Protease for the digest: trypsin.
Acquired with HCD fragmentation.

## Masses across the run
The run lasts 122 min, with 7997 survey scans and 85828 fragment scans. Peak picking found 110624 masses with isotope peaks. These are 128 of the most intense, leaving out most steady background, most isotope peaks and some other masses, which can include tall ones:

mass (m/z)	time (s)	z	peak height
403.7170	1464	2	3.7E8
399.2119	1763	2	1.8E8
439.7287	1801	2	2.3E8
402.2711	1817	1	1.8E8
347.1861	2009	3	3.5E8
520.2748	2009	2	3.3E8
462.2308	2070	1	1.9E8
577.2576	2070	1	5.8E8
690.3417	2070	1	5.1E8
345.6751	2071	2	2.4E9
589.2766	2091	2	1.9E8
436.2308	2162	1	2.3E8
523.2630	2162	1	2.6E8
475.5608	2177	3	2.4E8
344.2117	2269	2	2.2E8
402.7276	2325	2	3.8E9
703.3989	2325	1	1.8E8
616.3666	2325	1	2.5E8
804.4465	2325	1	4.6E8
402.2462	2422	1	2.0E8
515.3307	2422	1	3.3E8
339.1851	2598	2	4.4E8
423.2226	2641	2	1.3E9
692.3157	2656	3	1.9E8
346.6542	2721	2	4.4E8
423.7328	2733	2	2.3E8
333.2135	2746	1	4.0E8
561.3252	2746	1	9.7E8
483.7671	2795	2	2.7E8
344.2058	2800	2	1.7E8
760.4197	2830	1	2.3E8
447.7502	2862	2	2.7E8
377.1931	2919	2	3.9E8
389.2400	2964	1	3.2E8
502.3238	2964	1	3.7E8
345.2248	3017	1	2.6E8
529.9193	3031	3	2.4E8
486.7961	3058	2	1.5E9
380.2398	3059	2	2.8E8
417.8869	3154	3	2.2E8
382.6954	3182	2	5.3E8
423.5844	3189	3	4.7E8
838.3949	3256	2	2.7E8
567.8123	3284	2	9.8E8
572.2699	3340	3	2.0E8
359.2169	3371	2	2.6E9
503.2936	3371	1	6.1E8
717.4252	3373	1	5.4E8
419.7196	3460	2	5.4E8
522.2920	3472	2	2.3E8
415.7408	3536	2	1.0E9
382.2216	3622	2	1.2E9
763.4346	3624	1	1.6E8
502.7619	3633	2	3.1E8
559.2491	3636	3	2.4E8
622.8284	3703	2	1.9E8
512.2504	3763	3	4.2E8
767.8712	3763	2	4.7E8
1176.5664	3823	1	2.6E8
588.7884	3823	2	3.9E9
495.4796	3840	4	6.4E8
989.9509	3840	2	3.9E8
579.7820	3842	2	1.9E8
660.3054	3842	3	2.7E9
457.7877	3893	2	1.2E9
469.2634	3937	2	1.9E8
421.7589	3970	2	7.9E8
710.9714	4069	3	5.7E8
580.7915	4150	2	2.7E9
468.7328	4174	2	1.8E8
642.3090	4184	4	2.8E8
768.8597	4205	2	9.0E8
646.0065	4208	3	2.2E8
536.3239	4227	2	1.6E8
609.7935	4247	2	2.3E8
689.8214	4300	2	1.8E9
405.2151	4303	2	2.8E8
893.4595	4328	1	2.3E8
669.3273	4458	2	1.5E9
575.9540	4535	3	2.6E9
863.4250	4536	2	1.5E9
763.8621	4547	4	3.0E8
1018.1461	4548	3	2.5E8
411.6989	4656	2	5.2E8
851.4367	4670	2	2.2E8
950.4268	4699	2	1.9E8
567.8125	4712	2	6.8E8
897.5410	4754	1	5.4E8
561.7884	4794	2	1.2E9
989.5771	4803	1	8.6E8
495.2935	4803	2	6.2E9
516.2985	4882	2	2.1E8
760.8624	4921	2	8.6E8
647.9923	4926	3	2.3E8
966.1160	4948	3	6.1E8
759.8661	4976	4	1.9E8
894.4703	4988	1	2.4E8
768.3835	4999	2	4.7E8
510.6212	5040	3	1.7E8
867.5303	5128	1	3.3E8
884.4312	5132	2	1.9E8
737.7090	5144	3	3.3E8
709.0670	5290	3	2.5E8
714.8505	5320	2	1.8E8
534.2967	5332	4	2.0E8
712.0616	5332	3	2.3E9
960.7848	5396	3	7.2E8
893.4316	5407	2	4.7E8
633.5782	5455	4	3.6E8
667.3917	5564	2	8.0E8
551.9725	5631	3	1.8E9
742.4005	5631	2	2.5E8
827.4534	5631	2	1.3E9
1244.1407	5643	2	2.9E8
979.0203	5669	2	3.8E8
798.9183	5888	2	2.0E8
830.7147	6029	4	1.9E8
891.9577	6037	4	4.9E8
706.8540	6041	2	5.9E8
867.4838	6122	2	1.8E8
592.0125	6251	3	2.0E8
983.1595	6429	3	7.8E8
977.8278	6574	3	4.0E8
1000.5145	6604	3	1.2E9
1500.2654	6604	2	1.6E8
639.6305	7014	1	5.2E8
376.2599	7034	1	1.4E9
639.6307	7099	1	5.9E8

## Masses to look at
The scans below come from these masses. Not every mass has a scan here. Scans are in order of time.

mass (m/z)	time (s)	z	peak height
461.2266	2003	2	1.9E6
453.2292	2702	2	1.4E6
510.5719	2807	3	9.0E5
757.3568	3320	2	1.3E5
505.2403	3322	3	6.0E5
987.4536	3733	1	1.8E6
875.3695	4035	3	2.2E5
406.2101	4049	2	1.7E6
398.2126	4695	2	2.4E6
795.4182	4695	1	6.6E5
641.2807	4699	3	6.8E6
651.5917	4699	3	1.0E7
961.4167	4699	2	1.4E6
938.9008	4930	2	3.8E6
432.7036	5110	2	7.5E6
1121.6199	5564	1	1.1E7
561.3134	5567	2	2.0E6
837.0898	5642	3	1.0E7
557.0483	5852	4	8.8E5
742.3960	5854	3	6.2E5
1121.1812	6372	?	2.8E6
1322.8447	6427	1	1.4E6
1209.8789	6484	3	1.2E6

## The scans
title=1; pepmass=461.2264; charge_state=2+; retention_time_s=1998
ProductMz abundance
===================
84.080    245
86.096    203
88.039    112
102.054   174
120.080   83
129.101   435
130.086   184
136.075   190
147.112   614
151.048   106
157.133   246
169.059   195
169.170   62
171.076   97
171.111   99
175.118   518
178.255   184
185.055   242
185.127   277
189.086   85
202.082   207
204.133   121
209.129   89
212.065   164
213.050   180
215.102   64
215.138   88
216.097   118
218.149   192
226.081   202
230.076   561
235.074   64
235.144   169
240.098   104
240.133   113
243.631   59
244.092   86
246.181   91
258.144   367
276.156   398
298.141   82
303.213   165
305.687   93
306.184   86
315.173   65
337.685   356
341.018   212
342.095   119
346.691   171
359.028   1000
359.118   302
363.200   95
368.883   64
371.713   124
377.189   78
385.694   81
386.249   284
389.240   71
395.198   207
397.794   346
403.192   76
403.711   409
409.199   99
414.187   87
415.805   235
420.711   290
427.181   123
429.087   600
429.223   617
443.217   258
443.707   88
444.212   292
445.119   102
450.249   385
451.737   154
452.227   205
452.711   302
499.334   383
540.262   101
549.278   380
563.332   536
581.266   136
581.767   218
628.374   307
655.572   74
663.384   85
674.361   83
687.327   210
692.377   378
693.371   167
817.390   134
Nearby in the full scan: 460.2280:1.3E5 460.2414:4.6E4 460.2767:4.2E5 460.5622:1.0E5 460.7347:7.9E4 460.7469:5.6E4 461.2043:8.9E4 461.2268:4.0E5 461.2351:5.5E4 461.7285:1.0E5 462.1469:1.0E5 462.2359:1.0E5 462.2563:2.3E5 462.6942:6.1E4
Best hit: DNEIM[Oxidation]KR (firm)
Peak assignments: 84.080 immonium K-NH3 | 86.096 immonium L/I | 88.039 a1 | 102.054 immonium E | 175.118 y1 | 202.082 a2 | 212.065 b2-H2O | 213.050 b2-NH3 | 230.076 b2 | 303.213 y2 | 337.685 y5-H2O²⁺ | 342.095 b3-NH3 | 346.691 y5²⁺ | 359.118 b3 | 371.713 y6-CH4SO²⁺ | 386.249 y3-CH4SO | 395.198 y6-NH3²⁺ | 403.711 y6²⁺ | 429.223 precursor-CH4SO²⁺ | 450.249 y3 | 452.711 precursor-NH3²⁺ | 499.334 y4-CH4SO | 563.332 y4 | 628.374 y5-CH4SO | 674.361 y5-H2O | 692.377 y5

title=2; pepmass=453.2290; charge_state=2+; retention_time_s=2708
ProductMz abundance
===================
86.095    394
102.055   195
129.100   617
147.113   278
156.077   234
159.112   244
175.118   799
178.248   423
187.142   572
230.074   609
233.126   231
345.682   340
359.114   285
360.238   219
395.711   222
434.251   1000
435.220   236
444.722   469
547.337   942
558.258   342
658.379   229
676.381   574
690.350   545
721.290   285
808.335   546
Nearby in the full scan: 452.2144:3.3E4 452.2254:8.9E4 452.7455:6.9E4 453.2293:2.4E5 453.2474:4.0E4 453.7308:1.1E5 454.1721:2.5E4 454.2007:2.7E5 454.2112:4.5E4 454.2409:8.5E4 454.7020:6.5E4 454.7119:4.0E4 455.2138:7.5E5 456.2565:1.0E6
Against scan 1, this peptide measures about 15.99 Da lighter. Shared peaks include that scan's b2, b3 and y1. Moved by the same mass, divided by the ion's charge: that scan's y3 to 434.251, y4 to 547.337, y5 to 676.381, y6²⁺ to 395.711.
Best hit: DNEIMKR (firm)
Peak assignments: 86.095 immonium L/I | 102.055 immonium E | 175.118 y1 | 230.074 b2 | 359.114 b3 | 395.711 y6²⁺ | 434.251 y3 | 444.722 precursor-NH3²⁺ | 547.337 y4 | 658.379 y5-H2O | 676.381 y5

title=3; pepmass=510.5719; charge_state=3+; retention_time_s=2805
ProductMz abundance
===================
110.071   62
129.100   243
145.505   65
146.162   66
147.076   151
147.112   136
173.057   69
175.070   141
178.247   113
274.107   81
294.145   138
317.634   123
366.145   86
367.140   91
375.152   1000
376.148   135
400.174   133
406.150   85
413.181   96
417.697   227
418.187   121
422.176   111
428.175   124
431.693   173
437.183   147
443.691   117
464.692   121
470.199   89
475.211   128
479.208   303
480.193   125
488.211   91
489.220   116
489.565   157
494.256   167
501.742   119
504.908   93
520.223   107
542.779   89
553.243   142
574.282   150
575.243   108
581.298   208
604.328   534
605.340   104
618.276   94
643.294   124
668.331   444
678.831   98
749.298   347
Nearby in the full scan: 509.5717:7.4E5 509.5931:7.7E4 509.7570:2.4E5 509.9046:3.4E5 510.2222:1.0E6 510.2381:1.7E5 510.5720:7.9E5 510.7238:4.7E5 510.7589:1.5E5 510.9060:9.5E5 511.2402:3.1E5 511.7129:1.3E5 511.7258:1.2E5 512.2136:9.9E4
Best hit: SSAHHNDLSSSLM[Oxidation]K (firm)
Peak assignments: 110.071 immonium H | 147.076 a2 | 147.112 y1 | 175.070 b2 | 294.145 y2 | 317.634 b6²⁺ | 366.145 b7-H2O²⁺ | 375.152 b7²⁺ | 431.693 b8²⁺ | 475.211 b9²⁺ | 494.256 y4 | 520.223 b5 | 553.243 b11-H2O²⁺ | 574.282 y10²⁺ | 581.298 y5 | 604.328 y6-CH4SO | 668.331 y6 | 749.298 b7

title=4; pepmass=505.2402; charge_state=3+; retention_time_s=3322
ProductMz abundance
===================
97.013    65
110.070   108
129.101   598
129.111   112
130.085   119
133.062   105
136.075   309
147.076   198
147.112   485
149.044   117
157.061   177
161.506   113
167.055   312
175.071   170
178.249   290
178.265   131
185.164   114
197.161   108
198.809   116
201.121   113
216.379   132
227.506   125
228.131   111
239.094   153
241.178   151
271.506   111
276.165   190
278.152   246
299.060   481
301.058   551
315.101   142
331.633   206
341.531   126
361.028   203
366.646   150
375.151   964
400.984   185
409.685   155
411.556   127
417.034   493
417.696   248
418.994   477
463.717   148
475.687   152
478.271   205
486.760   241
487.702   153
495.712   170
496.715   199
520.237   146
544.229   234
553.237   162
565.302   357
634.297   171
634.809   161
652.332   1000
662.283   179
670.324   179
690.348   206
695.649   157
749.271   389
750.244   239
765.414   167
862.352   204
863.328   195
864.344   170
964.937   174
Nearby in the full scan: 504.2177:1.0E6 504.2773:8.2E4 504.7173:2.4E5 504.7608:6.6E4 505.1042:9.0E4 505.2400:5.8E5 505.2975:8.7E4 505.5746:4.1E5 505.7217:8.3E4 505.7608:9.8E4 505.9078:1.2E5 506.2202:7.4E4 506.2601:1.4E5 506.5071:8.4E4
Compared with scan 3, this peptide measures about 16.00 Da lighter. The peaks in common include that scan's b2, b7²⁺ and y1. Moved by the same mass: scan 3's y2 to 278.152, y4 to 478.271, y5 to 565.302, y6 to 652.332.
Best hit: SSAHHNDLSSSLMK (firm)
Peak assignments: 110.070 immonium H | 129.101 y1-H2O | 130.085 y1-NH3 | 147.076 a2 | 147.112 y1 | 157.061 b2-H2O | 175.071 b2 | 278.152 y2 | 375.151 b7²⁺ | 478.271 y4 | 553.237 b11-H2O²⁺ | 565.302 y5 | 634.809 y11²⁺ | 652.332 y6 | 670.324 y12²⁺ | 765.414 y7

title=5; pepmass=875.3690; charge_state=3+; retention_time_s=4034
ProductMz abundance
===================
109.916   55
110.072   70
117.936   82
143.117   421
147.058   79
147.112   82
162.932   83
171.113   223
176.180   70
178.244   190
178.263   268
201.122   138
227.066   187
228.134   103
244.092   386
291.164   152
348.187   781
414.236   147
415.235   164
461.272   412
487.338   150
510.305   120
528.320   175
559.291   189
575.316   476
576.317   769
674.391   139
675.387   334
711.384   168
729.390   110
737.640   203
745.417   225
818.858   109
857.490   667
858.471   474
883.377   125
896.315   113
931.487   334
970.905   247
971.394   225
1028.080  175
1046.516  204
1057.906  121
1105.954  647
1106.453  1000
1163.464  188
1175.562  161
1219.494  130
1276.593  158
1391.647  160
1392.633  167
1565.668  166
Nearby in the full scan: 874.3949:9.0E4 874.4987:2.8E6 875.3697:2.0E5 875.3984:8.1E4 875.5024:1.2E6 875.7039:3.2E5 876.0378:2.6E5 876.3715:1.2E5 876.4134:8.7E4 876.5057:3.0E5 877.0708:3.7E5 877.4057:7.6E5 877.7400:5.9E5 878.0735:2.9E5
Best hit: AVQDPC[+71.0371]C[+71.0371]EAC[+71.0371]DTEDADEELRAK (good)
Peak assignments: 143.117 a2 | 147.112 y1 | 171.113 b2 | 201.122 y2-NH3 | 487.338 y4 | 745.417 y6 | 818.858 y14²⁺ | 883.377 y15²⁺ | 931.487 y8 | 1046.516 y9 | 1105.954 y18²⁺ | 1106.453 y18²⁺ M+1 | 1163.464 y19²⁺ | 1175.562 y10 | 1276.593 y11 | 1391.647 y12 | 1565.668 y13

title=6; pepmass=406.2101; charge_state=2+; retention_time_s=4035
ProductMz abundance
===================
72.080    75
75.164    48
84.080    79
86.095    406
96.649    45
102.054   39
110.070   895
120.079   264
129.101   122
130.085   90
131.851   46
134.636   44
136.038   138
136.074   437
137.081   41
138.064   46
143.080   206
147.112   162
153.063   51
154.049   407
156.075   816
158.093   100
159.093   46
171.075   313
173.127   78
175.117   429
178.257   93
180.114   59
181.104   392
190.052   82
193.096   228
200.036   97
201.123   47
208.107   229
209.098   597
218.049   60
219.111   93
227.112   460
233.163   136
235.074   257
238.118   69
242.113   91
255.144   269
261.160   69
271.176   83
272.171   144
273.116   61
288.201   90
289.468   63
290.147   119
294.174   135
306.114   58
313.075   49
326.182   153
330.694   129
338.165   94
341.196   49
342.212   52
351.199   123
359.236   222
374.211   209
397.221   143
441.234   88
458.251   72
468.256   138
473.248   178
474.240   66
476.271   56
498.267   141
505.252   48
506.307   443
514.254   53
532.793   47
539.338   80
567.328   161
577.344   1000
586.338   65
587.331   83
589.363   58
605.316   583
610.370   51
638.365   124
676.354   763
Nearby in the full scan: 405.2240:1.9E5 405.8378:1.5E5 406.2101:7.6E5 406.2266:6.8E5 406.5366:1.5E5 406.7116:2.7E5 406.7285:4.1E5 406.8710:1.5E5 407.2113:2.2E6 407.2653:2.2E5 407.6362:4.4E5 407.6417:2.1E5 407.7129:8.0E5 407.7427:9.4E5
Best hit: SM[Oxidation]AFALR (firm)
Peak assignments: 86.095 immonium L/I | 120.079 immonium F | 158.093 y1-NH3 | 171.075 b2-CH4SO | 175.117 y1 | 235.074 b2 | 242.113 b3-CH4SO | 271.176 y2-NH3 | 288.201 y2 | 290.147 internal AFA | 306.114 b3 | 342.212 y3-NH3 | 359.236 y3 | 374.211 precursor-CH4SO²⁺ | 506.307 y4 | 577.344 y5

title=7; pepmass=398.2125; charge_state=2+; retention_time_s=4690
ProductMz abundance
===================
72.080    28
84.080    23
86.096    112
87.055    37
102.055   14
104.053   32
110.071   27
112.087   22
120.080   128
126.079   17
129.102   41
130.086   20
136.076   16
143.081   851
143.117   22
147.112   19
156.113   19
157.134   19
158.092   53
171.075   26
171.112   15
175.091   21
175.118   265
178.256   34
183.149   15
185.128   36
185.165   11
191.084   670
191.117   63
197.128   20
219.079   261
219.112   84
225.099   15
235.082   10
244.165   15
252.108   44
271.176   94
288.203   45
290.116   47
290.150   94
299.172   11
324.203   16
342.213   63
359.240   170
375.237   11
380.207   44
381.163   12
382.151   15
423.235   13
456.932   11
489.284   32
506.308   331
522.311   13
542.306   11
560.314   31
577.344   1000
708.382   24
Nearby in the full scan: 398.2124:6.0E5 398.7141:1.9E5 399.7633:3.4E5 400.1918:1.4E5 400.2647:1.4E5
Compared with scan 6, this peptide measures about 16.00 Da lighter. The peaks in common include that scan's y1, y2, y3, y4 and y5. Moved by the same mass: scan 6's b2 to 219.079, b3 to 290.116.
Best hit: SMAFALR (firm)
Peak assignments: 86.096 immonium L/I | 104.053 immonium M | 112.087 immonium R-NH3 | 120.080 immonium F | 157.134 internal AL-CO | 158.092 y1-NH3 | 175.118 y1 | 185.128 internal AL | 191.084 a2 | 191.117 internal AF-CO | 219.079 b2 | 219.112 internal AF | 271.176 y2-NH3 | 288.203 y2 | 290.116 b3 | 290.150 internal AFA | 342.213 y3-NH3 | 359.240 y3 | 489.284 y4-NH3 | 506.308 y4 | 560.314 y5-NH3 | 577.344 y5 | 708.382 y6

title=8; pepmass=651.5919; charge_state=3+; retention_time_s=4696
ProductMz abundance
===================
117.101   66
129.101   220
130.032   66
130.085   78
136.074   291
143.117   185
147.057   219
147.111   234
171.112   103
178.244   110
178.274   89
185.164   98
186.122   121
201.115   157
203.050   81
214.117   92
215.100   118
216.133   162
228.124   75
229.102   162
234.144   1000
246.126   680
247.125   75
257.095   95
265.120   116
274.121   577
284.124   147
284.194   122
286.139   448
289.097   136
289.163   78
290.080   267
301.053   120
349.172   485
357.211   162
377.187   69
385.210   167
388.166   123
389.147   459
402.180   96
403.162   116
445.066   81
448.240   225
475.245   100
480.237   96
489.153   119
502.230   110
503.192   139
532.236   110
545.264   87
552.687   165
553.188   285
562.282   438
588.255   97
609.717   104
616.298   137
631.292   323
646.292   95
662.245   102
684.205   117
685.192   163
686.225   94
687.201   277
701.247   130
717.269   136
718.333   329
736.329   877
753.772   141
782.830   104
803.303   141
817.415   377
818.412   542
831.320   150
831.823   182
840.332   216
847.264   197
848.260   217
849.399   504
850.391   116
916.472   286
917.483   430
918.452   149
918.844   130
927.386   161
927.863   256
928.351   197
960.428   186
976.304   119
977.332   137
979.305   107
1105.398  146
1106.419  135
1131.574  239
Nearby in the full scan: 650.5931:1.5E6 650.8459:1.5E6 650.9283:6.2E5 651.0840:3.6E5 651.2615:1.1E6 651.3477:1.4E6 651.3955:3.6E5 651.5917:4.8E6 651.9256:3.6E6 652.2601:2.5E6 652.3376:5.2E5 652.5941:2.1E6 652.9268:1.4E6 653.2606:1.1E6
Best hit: VC[Propionamide]DIEYEQLC[Propionamide]NVDSK + an iron(III) ion in place of three protons (+52.911 Da) (site open) (tentative)
Peak assignments: 129.101 y1-H2O | 130.085 y1-NH3 | 136.074 immonium Y | 147.111 y1 | 186.122 internal NV-CO | 214.117 internal NV | 216.133 y2-H2O | 234.144 y2 | 246.126 a2 | 274.121 b2 | 289.097 internal C[+71.0371]N | 290.080 internal C[+71.0371]D | 349.172 y3 | 388.166 internal C[+71.0371]NV | 389.147 b3 | 402.180 internal LC[+71.0371]N | 403.162 internal C[+71.0371]DI | 448.240 y4 | 480.237 y8-H2O²⁺ | 502.230 b4 | 503.192 internal C[+71.0371]NVD | 545.264 y5-NH3 | 562.282 y5 | 717.269 y11-H2O²⁺ | 736.329 y6 | 831.320 y13-H2O²⁺ | 831.823 y13-NH3²⁺ | 840.332 y13²⁺ | 847.264 b6 | 849.399 y7 | 918.844 y14-NH3²⁺ | 960.428 y8-NH3 | 976.304 b7

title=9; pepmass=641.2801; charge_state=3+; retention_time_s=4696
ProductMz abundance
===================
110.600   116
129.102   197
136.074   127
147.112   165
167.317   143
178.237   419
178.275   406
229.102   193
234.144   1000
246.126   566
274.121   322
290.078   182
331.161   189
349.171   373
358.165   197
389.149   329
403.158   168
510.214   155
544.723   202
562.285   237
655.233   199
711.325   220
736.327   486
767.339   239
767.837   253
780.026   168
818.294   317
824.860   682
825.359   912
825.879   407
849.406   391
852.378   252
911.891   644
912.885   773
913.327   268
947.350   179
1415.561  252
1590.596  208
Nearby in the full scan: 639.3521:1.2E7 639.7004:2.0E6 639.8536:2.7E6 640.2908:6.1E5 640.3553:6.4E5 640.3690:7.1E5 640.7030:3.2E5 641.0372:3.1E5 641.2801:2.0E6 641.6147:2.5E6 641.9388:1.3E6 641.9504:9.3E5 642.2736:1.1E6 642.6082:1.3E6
Best hit: VC[Propionamide]DIEYEQLC[Propionamide]NVDSK with a sodium ion in place of a proton (+21.982 Da); the site is not settled (tentative)
Peak assignments: 129.102 y1-H2O | 136.074 immonium Y | 147.112 y1 | 234.144 y2 | 246.126 a2 | 274.121 b2 | 290.078 internal C[+71.0371]D | 331.161 y3-H2O | 349.171 y3 | 389.149 b3 | 562.285 y5 | 736.327 y6 | 767.339 y12²⁺ | 767.837 y12²⁺ M+1 | 824.860 y13²⁺ | 825.359 y13²⁺ M+1 | 849.406 y7 | 911.891 y14²⁺

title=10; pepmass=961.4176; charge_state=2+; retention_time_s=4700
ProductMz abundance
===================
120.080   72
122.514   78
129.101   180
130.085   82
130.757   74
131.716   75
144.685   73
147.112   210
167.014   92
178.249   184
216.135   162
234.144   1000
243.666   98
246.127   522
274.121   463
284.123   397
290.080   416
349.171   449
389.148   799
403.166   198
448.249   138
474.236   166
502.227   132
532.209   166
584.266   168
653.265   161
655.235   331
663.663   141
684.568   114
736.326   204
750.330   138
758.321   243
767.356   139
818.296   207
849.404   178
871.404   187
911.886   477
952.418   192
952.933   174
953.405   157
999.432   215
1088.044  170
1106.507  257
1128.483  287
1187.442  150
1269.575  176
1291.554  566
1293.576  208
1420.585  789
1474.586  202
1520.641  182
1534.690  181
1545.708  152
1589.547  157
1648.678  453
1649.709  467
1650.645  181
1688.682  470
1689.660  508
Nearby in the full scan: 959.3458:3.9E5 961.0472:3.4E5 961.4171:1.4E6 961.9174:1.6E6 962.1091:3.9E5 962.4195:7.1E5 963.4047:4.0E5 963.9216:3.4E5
Best hit: VC[Propionamide]DIEYEQLC[Propionamide]NVDSK and a sodium ion in place of a proton (+21.982 Da), position not fixed by the fragments (tentative)
Peak assignments: 129.101 y1-H2O | 130.085 y1-NH3 | 147.112 y1 | 216.135 y2-H2O | 234.144 y2 | 246.127 a2 | 274.121 b2 | 290.080 internal C[+71.0371]D | 349.171 y3 | 389.148 b3 | 403.166 internal C[+71.0371]DI | 474.236 a4 | 502.227 b4 | 653.265 b5 | 736.326 y6 | 767.356 y12²⁺ | 849.404 y7 | 911.886 y14²⁺ | 952.418 precursor-H2O²⁺ | 1106.507 y9 | 1269.575 y10 | 1420.585 y11 | 1474.586 b11 | 1688.682 b13

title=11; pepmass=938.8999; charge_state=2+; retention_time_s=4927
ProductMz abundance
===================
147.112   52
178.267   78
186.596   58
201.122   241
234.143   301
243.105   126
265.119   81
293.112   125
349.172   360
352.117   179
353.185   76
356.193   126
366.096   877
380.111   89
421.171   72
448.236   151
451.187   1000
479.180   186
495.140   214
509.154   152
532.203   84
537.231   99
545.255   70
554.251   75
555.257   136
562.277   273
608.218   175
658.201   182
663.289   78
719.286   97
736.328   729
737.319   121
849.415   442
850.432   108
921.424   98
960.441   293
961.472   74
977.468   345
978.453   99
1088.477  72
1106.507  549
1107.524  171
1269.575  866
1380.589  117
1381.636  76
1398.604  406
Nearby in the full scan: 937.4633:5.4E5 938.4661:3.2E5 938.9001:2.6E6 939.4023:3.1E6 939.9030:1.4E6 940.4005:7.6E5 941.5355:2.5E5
Best hit: VC[+47.9847]DIEYEQLC[+71.0371]NVDSK (tentative)
Peak assignments: 147.112 y1 | 234.143 y2 | 265.119 internal EY-CO | 293.112 internal EY | 349.172 y3 | 366.096 b3 | 380.111 internal C[+47.9847]DI | 421.171 internal YEQ | 448.236 y4 | 451.187 a4 | 479.180 b4 | 509.154 internal C[+47.9847]DIE | 545.255 y5-NH3 | 562.277 y5 | 608.218 b5 | 736.328 y6 | 849.415 y7 | 960.441 y8-NH3 | 977.468 y8 | 1106.507 y9 | 1269.575 y10 | 1380.589 y11-H2O | 1398.604 y11

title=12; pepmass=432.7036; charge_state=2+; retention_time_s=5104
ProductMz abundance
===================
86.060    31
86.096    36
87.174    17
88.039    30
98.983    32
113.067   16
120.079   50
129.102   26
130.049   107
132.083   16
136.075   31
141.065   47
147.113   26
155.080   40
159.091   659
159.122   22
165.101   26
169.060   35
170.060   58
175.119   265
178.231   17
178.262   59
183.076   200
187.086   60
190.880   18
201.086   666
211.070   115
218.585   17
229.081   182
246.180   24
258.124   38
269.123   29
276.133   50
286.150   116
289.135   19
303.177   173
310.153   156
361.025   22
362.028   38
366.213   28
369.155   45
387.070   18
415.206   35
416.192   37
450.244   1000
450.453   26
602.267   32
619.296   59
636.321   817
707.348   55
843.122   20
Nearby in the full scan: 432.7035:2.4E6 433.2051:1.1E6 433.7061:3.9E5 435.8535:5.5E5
Best hit: none found

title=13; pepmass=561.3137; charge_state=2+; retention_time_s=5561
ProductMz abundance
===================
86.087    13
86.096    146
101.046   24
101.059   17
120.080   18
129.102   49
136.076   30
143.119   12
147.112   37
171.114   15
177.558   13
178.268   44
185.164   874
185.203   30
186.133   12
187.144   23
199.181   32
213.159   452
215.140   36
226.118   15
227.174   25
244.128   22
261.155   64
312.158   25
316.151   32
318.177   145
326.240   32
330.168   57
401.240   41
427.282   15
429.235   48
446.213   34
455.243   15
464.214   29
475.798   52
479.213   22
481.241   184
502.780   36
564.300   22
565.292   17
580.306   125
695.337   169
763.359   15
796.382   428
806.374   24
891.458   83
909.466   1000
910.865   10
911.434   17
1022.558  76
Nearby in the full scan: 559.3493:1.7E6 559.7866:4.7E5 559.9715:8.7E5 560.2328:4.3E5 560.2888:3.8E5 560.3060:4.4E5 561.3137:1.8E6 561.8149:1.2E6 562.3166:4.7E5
Best hit: VILTDVYGNK (firm)
Peak assignments: 86.096 immonium L/I | 129.102 y1-H2O | 136.076 immonium Y | 147.112 y1 | 185.164 a2 | 187.144 internal LT-CO | 199.181 internal IL-CO | 213.159 b2 | 215.140 internal LT | 227.174 internal IL | 244.128 y2-NH3 | 261.155 y2 | 316.151 internal TDV | 318.177 y3 | 326.240 b3 | 330.168 internal LTD | 429.235 internal LTDV | 455.243 y8²⁺ | 464.214 y4-NH3 | 479.213 internal TDVY | 481.241 y4 | 502.780 y9-H2O²⁺ | 580.306 y5 | 695.337 y6 | 796.382 y7 | 891.458 y8-H2O | 909.466 y8 | 1022.558 y9

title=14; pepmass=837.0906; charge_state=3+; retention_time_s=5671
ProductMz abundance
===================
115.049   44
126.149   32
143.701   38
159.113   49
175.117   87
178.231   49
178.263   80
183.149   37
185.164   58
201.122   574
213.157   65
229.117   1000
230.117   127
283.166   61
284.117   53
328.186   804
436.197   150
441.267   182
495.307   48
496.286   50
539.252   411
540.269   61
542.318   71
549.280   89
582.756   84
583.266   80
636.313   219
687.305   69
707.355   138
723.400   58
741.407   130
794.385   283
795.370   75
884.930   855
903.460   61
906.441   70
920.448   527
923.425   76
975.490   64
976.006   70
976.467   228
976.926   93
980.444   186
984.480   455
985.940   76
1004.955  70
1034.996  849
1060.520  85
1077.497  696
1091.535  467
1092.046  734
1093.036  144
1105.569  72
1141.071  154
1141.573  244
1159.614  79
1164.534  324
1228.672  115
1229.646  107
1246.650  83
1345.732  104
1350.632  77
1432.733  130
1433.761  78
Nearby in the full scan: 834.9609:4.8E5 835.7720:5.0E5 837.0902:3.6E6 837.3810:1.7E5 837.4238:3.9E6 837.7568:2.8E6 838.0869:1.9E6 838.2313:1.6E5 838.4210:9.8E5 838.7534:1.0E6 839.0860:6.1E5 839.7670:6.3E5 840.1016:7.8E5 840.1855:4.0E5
Best hit: no reliable match

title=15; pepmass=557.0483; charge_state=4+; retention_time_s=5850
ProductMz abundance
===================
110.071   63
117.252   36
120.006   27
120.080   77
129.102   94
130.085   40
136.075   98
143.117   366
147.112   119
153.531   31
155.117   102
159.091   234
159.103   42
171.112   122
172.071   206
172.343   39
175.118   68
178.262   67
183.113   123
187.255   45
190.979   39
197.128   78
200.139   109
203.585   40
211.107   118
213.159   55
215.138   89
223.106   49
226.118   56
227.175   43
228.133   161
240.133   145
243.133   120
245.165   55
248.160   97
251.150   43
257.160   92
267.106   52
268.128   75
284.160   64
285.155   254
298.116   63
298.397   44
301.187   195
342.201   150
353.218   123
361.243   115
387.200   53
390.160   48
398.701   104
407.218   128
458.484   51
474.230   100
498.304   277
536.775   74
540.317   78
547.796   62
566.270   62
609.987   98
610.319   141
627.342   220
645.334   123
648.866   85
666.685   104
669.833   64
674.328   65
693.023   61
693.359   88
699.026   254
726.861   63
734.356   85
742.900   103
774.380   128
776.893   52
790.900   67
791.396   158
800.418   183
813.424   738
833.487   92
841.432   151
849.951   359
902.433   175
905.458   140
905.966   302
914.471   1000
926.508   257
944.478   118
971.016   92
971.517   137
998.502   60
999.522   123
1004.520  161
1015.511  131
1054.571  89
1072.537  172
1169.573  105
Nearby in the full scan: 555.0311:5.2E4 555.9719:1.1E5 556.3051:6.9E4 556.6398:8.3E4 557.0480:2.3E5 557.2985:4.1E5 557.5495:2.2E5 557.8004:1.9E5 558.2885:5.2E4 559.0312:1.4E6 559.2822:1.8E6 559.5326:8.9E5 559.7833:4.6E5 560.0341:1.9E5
Best hit: INGIEVRPYEQIWEHLTK (firm)
Peak assignments: 110.071 immonium H | 129.102 y1-H2O | 130.085 y1-NH3 | 136.075 immonium Y | 143.117 internal GI-CO | 147.112 y1 | 159.091 immonium W | 171.112 internal GI | 172.071 internal NG | 197.128 internal LT-H2O | 200.139 a2 | 211.107 b2-NH3 | 215.138 internal LT | 228.133 b2 | 243.133 internal IE | 248.160 y2 | 251.150 internal HL | 257.160 a3 | 267.106 internal EH | 268.128 b3-NH3 | 285.155 b3 | 342.201 internal IEV | 361.243 y3 | 398.701 y6-NH3²⁺ | 407.218 y6²⁺ | 498.304 y4 | 566.270 internal IWEH | 609.987 y14³⁺ | 610.319 y5-NH3 | 627.342 y5 | 666.685 y16³⁺ | 791.396 b13-NH3²⁺ | 800.418 y12²⁺ | 813.424 y6 | 841.432 y13-NH3²⁺ | 849.951 y13²⁺ | 905.458 y14-H2O²⁺ | 905.966 y14-NH3²⁺ | 914.471 y14²⁺ | 926.508 y7 | 971.016 y15²⁺ | 971.517 y15²⁺ M+1 | 999.522 y16²⁺ | 1054.571 y8

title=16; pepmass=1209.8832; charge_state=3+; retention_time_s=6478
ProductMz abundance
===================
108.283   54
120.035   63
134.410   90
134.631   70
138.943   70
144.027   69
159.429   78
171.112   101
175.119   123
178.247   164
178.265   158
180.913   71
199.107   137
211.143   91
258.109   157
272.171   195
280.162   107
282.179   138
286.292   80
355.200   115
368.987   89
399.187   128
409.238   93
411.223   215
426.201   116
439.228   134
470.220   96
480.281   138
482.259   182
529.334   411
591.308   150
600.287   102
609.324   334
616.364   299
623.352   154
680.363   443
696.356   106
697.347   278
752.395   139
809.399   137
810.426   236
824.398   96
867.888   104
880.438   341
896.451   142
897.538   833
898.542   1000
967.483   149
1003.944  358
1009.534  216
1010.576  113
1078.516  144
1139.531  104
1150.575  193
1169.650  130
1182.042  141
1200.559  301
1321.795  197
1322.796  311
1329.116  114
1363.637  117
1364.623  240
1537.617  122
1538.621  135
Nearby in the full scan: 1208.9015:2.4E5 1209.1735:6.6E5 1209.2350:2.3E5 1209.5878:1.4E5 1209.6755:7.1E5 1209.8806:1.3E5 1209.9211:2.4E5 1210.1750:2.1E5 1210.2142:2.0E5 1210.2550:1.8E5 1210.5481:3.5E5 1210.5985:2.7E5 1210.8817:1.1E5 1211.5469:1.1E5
Best hit: VEENGTWTLFSPTSAPGLSDC[+71.0371]YGDEFEALYTR as its M+1 isotope (good)
Peak assignments: 175.119 y1 | 439.228 y3 | 623.352 y5 | 752.395 y6 | 1003.944 y17²⁺ | 1182.042 y21²⁺ | 1200.559 y10 | 1363.637 y11

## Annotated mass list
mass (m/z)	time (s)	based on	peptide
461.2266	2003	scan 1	DNEIM[Oxidation]KR
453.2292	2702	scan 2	DNEIMKR
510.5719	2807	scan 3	SSAHHNDLSSSLM[Oxidation]K
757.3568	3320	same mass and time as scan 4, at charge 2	SSAHHNDLSSSLMK
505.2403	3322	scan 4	SSAHHNDLSSSLMK
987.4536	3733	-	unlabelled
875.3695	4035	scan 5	AVQDPC[+71.0371]C[+71.0371]EAC[+71.0371]DTEDADEELRAK
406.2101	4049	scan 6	SM[Oxidation]AFALR
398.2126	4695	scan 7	SMAFALR
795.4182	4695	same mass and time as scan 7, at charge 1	SMAFALR
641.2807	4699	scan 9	VC[Propionamide]DIEYEQLC[Propionamide]NVDSK with a sodium ion in place of a proton (+21.982 Da); the site is not settled (only a guess)
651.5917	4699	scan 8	VC[Propionamide]DIEYEQLC[Propionamide]NVDSK with an iron(III) ion in place of three protons (+52.911 Da) (unlocalised) (only a guess)
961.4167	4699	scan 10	VC[Propionamide]DIEYEQLC[Propionamide]NVDSK plus a sodium ion in place of a proton (+21.982 Da), site not determined (only a guess)
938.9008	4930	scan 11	VC[+47.9847]DIEYEQLC[+71.0371]NVDSK (only a guess)
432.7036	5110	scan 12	unlabelled
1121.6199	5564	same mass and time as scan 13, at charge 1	VILTDVYGNK
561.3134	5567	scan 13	VILTDVYGNK
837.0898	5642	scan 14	unlabelled
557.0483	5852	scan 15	INGIEVRPYEQIWEHLTK
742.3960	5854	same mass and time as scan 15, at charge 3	INGIEVRPYEQIWEHLTK
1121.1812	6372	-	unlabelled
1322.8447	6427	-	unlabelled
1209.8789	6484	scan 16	VEENGTWTLFSPTSAPGLSDC[+71.0371]YGDEFEALYTR as its M+1 isotope